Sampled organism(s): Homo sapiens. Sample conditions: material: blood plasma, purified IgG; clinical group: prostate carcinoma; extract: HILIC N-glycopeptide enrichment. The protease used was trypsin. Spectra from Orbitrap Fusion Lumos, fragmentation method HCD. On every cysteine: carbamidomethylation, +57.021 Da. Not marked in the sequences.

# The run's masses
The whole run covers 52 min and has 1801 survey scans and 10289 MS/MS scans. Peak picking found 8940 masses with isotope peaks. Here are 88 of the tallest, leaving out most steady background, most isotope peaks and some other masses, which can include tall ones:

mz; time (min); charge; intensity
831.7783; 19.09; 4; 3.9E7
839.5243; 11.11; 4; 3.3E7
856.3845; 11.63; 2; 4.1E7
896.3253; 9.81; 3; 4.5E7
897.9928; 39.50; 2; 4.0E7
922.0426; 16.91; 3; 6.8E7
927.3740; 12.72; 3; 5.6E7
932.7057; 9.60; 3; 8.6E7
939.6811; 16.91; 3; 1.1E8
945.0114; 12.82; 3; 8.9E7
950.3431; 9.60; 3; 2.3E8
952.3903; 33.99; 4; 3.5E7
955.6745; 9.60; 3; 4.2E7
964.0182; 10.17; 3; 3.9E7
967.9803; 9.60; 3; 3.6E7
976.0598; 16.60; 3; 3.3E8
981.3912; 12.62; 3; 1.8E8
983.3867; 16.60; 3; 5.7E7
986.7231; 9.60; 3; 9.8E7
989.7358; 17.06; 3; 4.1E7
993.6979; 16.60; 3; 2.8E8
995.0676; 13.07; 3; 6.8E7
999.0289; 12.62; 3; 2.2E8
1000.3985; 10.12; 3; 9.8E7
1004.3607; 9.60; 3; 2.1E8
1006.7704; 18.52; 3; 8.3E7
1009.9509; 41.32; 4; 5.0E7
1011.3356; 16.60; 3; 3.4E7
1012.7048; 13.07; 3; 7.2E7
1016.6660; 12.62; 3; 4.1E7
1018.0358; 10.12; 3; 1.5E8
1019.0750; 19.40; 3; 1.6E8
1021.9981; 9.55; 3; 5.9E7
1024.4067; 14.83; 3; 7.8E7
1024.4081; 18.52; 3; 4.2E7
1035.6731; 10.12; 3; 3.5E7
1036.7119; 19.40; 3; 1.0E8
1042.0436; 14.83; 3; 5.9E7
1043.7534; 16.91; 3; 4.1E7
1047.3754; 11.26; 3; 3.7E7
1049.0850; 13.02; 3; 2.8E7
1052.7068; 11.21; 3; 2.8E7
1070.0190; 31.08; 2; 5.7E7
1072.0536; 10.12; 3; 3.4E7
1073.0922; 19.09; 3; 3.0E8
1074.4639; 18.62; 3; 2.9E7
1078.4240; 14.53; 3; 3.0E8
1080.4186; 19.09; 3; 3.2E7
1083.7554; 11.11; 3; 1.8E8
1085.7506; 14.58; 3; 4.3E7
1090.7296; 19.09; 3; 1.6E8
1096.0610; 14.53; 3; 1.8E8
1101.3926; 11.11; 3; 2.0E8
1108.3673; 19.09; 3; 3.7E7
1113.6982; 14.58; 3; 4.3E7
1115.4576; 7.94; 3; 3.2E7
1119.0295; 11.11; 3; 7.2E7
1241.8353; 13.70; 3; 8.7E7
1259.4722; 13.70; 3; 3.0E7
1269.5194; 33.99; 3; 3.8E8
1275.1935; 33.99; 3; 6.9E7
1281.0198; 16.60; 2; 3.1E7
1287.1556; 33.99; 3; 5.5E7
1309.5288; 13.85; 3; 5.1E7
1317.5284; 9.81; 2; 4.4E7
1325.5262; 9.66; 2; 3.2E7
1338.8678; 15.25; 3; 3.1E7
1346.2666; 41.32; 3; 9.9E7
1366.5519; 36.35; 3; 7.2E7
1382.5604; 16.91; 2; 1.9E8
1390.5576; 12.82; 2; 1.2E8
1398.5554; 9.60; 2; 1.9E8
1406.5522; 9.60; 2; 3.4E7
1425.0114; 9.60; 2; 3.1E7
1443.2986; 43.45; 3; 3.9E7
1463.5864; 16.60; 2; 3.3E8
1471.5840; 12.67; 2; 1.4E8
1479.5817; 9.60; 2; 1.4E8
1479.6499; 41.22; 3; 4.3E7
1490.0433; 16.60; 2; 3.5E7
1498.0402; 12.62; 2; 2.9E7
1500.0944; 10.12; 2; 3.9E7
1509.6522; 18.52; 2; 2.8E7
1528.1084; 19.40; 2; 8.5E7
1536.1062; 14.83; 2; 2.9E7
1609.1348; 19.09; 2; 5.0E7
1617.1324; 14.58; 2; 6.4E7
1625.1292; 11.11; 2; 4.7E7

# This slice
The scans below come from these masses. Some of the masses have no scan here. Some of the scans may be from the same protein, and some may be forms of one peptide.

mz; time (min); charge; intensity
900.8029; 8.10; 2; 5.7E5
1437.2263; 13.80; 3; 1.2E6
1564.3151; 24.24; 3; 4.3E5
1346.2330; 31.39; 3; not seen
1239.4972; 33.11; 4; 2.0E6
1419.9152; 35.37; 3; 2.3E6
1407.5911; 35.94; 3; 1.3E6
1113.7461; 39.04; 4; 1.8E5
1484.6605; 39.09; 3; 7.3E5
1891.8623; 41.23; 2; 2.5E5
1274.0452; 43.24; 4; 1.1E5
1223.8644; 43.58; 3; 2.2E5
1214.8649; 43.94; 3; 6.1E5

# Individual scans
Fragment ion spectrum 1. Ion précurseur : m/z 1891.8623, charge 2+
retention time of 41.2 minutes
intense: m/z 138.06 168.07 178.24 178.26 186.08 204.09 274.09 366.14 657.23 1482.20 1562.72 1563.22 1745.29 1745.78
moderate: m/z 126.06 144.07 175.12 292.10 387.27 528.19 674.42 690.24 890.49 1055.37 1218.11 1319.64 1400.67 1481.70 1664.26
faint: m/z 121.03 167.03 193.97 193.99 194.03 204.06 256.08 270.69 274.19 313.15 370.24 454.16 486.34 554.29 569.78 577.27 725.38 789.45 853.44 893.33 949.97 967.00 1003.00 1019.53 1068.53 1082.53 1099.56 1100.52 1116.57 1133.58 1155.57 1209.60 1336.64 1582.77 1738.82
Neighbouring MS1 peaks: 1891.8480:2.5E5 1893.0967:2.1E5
Assigned peaks: 138.06 HexNAc fragment, 144.07 HexNAc fragment, 168.07 HexNAc-2H2O, 175.12 y_1, 186.08 HexNAc-H2O, 204.09 HexNAc, 274.09 NeuAc-H2O, 274.19 y_2, 292.10 NeuAc, 313.15 internal-PTN, 366.14 HexHexNAc, 370.24 y_3-NH3, 387.27 y_3, 486.34 y_4, 528.19 Hex2HexNAc, 554.29 internal-PTNLQ, 657.23 HexHexNAcNeuAc, 674.42 y_6, 725.38 b_7, 789.45 y_7, 853.44 b_8, 890.49 y_8, 967.00 y_17^2+, 1019.53 y_9, 1099.56 b_10, 1133.58 y_10, 1218.11 Y1^2+, 1319.64 Y2^2+, 1400.67 Y3^2+, 1481.70 Y4^2+, 1482.20 Y4^2+ iso1, 1562.72 Y5^2+, 1563.22 Y5^2+ iso1
Candidate: LDAPTNLQFVN(HexNAc3Hex4NeuAc1)ETDSTVLVR as its M+2 isotope
Assignment confidence: highly likely

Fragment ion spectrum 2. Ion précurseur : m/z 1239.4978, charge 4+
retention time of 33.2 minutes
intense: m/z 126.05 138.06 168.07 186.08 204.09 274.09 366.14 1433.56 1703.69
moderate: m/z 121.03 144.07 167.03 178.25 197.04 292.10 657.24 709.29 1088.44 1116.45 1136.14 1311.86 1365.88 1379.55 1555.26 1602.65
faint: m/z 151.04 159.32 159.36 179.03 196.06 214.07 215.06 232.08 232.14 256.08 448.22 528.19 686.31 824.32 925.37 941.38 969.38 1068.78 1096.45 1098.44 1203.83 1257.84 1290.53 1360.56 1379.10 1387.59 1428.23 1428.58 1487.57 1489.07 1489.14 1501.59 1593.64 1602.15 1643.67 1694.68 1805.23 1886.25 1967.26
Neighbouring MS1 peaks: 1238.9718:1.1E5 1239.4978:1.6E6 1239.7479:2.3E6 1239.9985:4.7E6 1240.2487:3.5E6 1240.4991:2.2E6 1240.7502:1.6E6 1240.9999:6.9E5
Assigned peaks: none
Candidate: no confident match

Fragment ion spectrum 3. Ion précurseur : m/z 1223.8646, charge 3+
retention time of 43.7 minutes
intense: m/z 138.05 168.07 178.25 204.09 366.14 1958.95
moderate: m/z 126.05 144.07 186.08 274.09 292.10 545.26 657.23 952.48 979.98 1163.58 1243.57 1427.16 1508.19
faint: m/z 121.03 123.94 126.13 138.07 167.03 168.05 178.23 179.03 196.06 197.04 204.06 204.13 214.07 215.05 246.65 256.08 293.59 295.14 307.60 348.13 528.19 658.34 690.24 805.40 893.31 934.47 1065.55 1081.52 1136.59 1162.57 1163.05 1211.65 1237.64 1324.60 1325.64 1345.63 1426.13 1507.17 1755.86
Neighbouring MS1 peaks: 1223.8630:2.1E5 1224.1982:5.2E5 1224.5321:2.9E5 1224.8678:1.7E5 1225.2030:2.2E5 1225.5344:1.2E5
Assigned peaks: 138.05 HexNAc fragment, 144.07 HexNAc fragment, 168.07 HexNAc-2H2O, 186.08 HexNAc-H2O, 204.09 HexNAc, 204.13 y_2, 274.09 NeuAc-H2O, 292.10 NeuAc, 295.14 internal-FF, 366.14 HexHexNAc, 528.19 Hex2HexNAc, 545.26 y_5, 657.23 HexHexNAcNeuAc, 658.34 y_6, 805.40 y_7, 934.47 b_9-NH3, 952.48 y_8, 979.98 Y1^2+, 1065.55 y_9, 1081.52 b_10-NH3, 1136.59 y_10, 1162.57 Y3^2+, 1211.65 b_11, 1237.64 y_11, 1243.57 Y4^2+, 1324.60 Y5^2+, 1958.95 Y1
Candidate: YLGN(HexNAc4Hex5NeuAc1)ATAIFFLPDEGK
Assignment confidence: highly likely

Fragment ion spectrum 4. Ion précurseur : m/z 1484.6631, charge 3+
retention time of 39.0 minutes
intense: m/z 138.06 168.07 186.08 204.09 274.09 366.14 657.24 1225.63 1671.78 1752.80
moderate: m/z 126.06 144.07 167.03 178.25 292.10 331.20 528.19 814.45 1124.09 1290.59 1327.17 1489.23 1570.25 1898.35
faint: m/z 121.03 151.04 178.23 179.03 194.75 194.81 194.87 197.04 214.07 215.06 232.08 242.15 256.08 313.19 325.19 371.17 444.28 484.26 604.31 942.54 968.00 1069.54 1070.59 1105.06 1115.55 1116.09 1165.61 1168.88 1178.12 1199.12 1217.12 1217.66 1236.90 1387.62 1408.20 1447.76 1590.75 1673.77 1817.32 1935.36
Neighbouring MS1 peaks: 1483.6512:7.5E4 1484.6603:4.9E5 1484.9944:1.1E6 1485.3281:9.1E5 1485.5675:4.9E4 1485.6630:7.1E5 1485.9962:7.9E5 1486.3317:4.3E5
Assigned peaks: 138.06 HexNAc fragment, 144.07 HexNAc fragment, 168.07 HexNAc-2H2O, 186.08 HexNAc-H2O, 204.09 HexNAc, 242.15 b_2, 274.09 NeuAc-H2O, 292.10 NeuAc, 313.19 b_3, 325.19 internal-PLN, 331.20 y_3, 366.14 HexHexNAc, 371.17 internal-PIC, 444.28 y_4, 484.26 internal-PICL, 528.19 Hex2HexNAc, 604.31 y_5, 657.24 HexHexNAcNeuAc, 814.45 y_7, 942.54 y_8, 968.00 y_16^2+, 1070.59 y_9, 1124.09 Y0^2+, 1217.66 y_10, 1225.63 Y1^2+, 1327.17 Y2^2+, 1408.20 Y3^2+, 1447.76 y_12, 1489.23 Y4^2+, 1570.25 Y5^2+
Candidate: LQAPLN(HexNAc4Hex5NeuAc2)YTEFQKPICLPSK
Assignment confidence: highly likely

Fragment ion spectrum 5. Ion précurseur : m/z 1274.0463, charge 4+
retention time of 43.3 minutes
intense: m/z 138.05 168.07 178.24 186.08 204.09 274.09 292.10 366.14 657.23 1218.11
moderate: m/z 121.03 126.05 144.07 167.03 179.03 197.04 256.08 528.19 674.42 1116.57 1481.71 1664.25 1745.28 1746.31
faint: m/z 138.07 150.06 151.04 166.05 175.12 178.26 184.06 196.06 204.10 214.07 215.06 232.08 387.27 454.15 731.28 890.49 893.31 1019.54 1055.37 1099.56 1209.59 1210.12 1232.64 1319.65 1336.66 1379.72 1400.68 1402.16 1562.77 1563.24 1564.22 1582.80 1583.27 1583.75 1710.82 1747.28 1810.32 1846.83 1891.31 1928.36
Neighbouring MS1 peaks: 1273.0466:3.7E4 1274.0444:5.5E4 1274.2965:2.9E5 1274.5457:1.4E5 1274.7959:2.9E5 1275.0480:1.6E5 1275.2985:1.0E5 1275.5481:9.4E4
Assigned peaks: 138.05 HexNAc fragment, 144.07 HexNAc fragment, 168.07 HexNAc-2H2O, 175.12 y_1, 186.08 HexNAc-H2O, 204.09 HexNAc, 274.09 NeuAc-H2O, 292.10 NeuAc, 366.14 HexHexNAc, 387.27 y_3, 528.19 Hex2HexNAc, 657.23 HexHexNAcNeuAc, 674.42 y_6, 890.49 y_8, 1019.54 y_9, 1099.56 b_10, 1116.57 y_10-NH3, 1218.11 Y1^2+, 1232.64 y_11, 1319.65 Y2^2+, 1379.72 y_12, 1400.68 Y3^2+, 1481.71 Y4^2+
Candidate: LDAPTNLQFVN(HexNAc5Hex6NeuAc3)ETDSTVLVR
Assignment confidence: highly likely

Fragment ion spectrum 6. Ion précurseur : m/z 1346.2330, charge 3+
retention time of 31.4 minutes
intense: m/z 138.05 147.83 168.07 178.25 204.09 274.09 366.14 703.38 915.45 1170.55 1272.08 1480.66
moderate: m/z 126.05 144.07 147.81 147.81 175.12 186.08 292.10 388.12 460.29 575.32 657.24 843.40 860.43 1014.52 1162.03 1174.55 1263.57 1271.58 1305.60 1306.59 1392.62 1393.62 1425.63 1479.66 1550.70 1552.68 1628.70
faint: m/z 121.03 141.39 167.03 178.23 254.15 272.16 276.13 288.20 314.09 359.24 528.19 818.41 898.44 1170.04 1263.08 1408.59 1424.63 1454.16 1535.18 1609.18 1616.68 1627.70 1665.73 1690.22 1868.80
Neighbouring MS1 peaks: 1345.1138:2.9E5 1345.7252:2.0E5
Assigned peaks: 138.05 HexNAc fragment, 144.07 HexNAc fragment, 168.07 HexNAc-2H2O, 175.12 y_1, 186.08 HexNAc-H2O, 204.09 HexNAc, 254.15 b_3-H2O, 272.16 b_3, 276.13 internal-FQ, 288.20 y_2, 359.24 y_3, 366.14 HexHexNAc, 460.29 y_4, 528.19 Hex2HexNAc, 575.32 y_5, 703.38 y_6, 818.41 y_7, 843.40 b_8-NH3, 860.43 b_8, 898.44 y_8-NH3, 915.45 y_8, 1014.52 y_9, 1170.04 Y0^2+, 1174.55 y_10, 1271.58 Y1^2+, 1305.60 y_11, 1306.59 y_11 iso1, 1392.62 y_12, 1393.62 y_12 iso1, 1424.63 b_13, 1425.63 b_13 iso1, 1454.16 Y3^2+, 1479.66 y_13, 1480.66 y_13 iso1, 1535.18 Y4^2+, 1550.70 y_14
Candidate: GLTFQQNASSMCVPDQDTAIR carrying about 1696 Da of N-glycan of unsettled composition, taking the precursor as the M+2 isotope peak
Assignment confidence: highly likely

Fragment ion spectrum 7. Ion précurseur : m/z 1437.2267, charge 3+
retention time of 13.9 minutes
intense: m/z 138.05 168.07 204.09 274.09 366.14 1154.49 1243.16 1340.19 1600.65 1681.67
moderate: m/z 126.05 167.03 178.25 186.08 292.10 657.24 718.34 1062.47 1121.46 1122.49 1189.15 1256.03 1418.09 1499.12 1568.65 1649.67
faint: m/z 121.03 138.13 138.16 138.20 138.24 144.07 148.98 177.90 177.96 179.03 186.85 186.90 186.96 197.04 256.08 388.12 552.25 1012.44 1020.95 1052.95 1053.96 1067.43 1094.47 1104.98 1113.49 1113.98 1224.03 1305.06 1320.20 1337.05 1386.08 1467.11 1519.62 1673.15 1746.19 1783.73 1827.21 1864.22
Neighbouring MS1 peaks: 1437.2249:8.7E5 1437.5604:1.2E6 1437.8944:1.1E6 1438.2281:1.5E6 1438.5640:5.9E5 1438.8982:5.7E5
Assigned peaks: none
Candidate: no reliable match

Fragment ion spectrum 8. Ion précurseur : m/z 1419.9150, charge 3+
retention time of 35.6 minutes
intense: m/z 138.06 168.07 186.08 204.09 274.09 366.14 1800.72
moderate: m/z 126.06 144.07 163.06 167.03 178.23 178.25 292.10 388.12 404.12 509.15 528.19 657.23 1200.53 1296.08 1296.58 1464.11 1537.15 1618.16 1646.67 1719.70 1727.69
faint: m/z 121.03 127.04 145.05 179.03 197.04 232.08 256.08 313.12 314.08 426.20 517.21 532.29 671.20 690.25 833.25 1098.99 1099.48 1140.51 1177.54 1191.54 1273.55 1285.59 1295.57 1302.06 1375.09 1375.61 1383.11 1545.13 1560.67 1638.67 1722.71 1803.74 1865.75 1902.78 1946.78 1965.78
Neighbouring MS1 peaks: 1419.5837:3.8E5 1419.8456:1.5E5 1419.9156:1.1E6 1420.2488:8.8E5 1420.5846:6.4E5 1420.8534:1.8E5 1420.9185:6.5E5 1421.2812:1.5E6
Assigned peaks: none
Candidate: unidentified

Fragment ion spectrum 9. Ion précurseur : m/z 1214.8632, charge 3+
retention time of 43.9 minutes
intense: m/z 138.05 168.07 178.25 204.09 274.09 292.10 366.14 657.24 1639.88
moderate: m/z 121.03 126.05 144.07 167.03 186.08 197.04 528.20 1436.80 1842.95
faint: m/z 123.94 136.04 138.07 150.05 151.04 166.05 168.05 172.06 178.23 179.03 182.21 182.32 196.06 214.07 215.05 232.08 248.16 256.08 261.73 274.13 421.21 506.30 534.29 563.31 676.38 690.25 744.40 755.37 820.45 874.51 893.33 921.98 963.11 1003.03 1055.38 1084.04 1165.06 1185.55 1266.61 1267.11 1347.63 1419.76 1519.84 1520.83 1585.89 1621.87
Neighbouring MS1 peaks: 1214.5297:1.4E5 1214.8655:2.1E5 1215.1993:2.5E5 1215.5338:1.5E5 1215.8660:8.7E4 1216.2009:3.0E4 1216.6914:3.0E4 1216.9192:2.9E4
Assigned peaks: 138.05 HexNAc fragment, 144.07 HexNAc fragment, 168.07 HexNAc-2H2O, 186.08 HexNAc-H2O, 204.09 HexNAc, 248.16 y_2, 274.09 NeuAc-H2O, 292.10 NeuAc, 366.14 HexHexNAc, 421.21 b_4, 506.30 a_5, 528.20 Hex2HexNAc, 534.29 b_5, 563.31 y_5, 657.24 HexHexNAcNeuAc, 676.38 y_6, 744.40 b_7-NH3, 820.45 Y1^2+, 874.51 b_8, 921.98 Y2^2+, 1003.03 Y3^2+, 1084.04 Y4^2+, 1165.06 Y5^2+, 1436.80 Y0, 1639.88 Y1, 1842.95 Y2
Candidate: IYSGILN(HexNAc4Hex5NeuAc2)LSDITK as its M+1 isotope
Assignment confidence: highly likely

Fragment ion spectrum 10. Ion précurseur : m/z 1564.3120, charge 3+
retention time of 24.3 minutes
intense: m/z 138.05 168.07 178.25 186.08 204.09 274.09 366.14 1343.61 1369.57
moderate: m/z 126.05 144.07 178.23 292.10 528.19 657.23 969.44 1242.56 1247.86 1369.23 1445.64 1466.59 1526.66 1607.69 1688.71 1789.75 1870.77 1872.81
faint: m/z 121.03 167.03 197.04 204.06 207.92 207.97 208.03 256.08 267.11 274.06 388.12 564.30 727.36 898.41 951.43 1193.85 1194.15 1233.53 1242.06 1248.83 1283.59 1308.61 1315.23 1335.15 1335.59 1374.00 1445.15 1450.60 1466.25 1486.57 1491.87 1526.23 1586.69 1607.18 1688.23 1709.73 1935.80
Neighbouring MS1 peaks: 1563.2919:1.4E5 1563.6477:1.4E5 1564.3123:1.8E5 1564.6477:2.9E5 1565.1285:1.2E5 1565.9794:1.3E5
Assigned peaks: 138.05 HexNAc fragment, 144.07 HexNAc fragment, 168.07 HexNAc-2H2O, 186.08 HexNAc-H2O, 204.09 HexNAc, 267.11 internal-EH, 274.09 NeuAc-H2O, 292.10 NeuAc, 366.14 HexHexNAc, 528.19 Hex2HexNAc, 564.30 y_5, 657.23 HexHexNAcNeuAc, 727.36 y_6, 898.41 b_7, 951.43 b_8-H2O, 969.44 b_8, 1242.06 Y0^2+, 1242.56 Y0^2+ iso1, 1308.61 b_11, 1343.61 Y1^2+, 1445.15 Y2^2+, 1445.64 Y2^2+ iso1, 1607.18 Y4^2+, 1607.69 Y4^2+ iso1, 1688.23 Y5^2+
Candidate: KEHETCLAPELYNGNYSTTQK, glycosylated (about 2206 Da of glycan, composition uncertain), taking the precursor as the M+2 isotope peak
Assignment confidence: highly likely

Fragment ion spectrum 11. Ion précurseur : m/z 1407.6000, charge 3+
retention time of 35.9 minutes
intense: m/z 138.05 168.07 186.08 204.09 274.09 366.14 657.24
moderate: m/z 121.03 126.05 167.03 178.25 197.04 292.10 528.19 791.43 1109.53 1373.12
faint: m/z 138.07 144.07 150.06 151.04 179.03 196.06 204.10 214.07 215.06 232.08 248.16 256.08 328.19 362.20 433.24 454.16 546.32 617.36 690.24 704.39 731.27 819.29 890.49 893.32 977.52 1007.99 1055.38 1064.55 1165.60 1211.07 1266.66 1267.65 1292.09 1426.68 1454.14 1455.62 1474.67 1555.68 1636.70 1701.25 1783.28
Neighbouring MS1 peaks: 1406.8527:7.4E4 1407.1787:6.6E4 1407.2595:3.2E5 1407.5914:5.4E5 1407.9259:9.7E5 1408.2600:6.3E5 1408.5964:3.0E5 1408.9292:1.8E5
Assigned peaks: 138.05 HexNAc fragment, 144.07 HexNAc fragment, 168.07 HexNAc-2H2O, 186.08 HexNAc-H2O, 204.09 HexNAc, 248.16 y_2, 274.09 NeuAc-H2O, 292.10 NeuAc, 328.19 b_3, 362.20 y_3, 366.14 HexHexNAc, 433.24 y_4, 528.19 Hex2HexNAc, 546.32 y_5, 617.36 y_6, 657.24 HexHexNAcNeuAc, 704.39 y_7, 791.43 y_8, 890.49 y_9, 977.52 y_10, 1007.99 Y0^2+, 1064.55 y_11, 1109.53 Y1^2+, 1165.60 y_12, 1211.07 Y2^2+, 1266.66 y_13, 1292.09 Y3^2+, 1373.12 Y4^2+, 1426.68 y_14, 1454.14 Y5^2+
Candidate: VIDFNCTTSSVSSALANTK plus an N-glycan near 2206 Da; its composition is open
Assignment confidence: highly likely

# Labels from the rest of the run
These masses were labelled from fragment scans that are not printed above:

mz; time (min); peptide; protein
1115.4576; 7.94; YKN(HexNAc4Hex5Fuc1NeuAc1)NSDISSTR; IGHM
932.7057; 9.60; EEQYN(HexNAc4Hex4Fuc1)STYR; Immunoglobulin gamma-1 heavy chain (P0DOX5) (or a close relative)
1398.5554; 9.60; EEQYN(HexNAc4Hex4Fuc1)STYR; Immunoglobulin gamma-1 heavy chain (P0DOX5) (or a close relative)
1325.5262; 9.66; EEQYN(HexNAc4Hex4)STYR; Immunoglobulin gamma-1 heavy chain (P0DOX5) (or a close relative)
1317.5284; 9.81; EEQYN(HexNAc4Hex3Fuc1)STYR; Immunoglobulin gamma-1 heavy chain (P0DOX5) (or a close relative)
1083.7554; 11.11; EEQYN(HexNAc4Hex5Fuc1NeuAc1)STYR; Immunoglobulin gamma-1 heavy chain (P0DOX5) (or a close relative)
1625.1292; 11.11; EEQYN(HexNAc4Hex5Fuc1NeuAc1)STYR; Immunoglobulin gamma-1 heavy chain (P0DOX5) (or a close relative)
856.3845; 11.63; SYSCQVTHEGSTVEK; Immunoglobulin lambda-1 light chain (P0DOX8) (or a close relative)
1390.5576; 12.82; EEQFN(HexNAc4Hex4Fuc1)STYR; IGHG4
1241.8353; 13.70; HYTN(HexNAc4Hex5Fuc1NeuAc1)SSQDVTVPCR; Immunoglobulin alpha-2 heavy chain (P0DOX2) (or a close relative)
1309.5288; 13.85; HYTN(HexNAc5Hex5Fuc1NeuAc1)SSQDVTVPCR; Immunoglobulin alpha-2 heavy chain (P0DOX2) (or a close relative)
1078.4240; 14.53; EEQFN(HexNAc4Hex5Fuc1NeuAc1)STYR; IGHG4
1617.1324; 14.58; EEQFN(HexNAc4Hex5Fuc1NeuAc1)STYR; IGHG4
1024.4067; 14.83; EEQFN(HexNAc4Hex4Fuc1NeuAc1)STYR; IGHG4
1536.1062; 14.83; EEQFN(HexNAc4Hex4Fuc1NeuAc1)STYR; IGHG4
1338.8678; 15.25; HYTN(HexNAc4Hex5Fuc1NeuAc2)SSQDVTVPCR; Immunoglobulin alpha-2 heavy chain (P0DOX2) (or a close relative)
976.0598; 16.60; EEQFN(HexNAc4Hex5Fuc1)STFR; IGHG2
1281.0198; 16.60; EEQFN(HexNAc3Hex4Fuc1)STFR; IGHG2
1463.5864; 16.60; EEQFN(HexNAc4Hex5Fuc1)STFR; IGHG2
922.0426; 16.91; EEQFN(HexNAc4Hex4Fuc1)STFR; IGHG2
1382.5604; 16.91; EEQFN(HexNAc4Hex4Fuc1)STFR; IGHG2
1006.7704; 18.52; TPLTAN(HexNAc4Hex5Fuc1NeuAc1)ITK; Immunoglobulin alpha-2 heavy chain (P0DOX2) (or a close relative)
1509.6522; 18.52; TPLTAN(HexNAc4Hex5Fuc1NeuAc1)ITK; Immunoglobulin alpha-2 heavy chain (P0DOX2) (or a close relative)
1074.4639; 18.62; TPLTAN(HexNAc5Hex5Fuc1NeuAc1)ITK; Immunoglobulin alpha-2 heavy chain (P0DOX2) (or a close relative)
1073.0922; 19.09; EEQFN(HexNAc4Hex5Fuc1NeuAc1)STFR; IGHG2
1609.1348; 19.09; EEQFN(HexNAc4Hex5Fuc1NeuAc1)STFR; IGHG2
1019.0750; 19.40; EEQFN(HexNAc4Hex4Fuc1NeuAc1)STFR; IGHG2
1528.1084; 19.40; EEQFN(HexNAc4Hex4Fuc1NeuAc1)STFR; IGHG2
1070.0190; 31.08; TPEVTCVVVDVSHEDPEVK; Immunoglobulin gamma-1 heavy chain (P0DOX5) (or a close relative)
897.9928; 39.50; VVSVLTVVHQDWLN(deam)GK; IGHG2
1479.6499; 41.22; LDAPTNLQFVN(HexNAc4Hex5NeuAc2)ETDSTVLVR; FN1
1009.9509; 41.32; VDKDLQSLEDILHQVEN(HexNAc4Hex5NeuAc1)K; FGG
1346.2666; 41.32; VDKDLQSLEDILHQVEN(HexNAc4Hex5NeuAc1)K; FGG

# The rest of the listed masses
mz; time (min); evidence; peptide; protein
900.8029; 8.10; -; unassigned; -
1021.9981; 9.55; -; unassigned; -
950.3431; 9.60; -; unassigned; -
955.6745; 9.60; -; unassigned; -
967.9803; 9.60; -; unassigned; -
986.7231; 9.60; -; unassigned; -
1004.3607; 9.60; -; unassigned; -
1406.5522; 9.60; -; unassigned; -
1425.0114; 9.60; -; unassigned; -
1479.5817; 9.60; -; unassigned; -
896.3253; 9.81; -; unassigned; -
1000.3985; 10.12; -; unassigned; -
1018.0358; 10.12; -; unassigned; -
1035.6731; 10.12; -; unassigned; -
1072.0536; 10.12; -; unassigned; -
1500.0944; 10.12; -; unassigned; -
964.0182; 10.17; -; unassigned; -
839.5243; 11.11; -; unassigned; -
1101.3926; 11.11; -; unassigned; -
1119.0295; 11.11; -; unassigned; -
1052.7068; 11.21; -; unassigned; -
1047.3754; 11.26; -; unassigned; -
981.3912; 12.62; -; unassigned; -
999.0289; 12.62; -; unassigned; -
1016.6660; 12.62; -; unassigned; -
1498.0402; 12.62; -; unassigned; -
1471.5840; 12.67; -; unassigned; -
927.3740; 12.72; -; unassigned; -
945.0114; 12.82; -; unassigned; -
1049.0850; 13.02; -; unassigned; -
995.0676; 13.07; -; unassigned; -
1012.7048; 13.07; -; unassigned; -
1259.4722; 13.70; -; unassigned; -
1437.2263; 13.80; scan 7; unassigned; -
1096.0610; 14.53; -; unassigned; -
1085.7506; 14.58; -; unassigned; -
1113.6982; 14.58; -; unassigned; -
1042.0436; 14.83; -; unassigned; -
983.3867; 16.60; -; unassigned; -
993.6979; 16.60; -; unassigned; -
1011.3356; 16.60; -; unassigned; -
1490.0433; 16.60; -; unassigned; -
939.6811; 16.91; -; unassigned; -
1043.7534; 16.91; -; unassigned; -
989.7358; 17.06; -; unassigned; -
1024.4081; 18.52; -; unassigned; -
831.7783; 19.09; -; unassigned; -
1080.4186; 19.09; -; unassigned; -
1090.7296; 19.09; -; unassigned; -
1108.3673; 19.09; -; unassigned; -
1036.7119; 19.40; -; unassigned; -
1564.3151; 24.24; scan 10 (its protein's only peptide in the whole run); KEHETCLAPELYNGNYSTTQK, glycosylated (about 2206 Da of glycan, composition uncertain), taking the precursor as the M+2 isotope peak; F13B (rests on one peptide)
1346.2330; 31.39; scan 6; GLTFQQNASSMCVPDQDTAIR carrying about 1696 Da of N-glycan of unsettled composition, taking the precursor as the M+2 isotope peak; IGHM (or a close relative)
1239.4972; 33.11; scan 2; unassigned; -
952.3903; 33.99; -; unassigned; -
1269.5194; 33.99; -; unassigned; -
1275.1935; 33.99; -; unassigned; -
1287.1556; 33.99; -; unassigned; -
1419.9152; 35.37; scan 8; unassigned; -
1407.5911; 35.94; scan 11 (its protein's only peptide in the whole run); VIDFNCTTSSVSSALANTK with an N-glycan of about 2206 Da, composition not settled; HRG (rests on one peptide)
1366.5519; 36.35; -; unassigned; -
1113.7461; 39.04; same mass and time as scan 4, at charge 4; LQAPLN(HexNAc4Hex5NeuAc2)YTEFQKPICLPSK; KLKB1
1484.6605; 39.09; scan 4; LQAPLN(HexNAc4Hex5NeuAc2)YTEFQKPICLPSK; KLKB1
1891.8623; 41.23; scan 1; LDAPTNLQFVN(HexNAc3Hex4NeuAc1)ETDSTVLVR as its M+2 isotope; FN1
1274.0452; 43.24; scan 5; LDAPTNLQFVN(HexNAc5Hex6NeuAc3)ETDSTVLVR; FN1
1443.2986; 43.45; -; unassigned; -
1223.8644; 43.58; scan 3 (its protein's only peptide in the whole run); YLGN(HexNAc4Hex5NeuAc1)ATAIFFLPDEGK; SERPINA1 (rests on one peptide)
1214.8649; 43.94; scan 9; IYSGILN(HexNAc4Hex5NeuAc2)LSDITK as its M+1 isotope; KLKB1

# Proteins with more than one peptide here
- Scans 4 and 9: 2 peptides of Plasma kallikrein (KLKB1, P03952). These scans cover residues 447-459 and 489-507 of its 638 residues.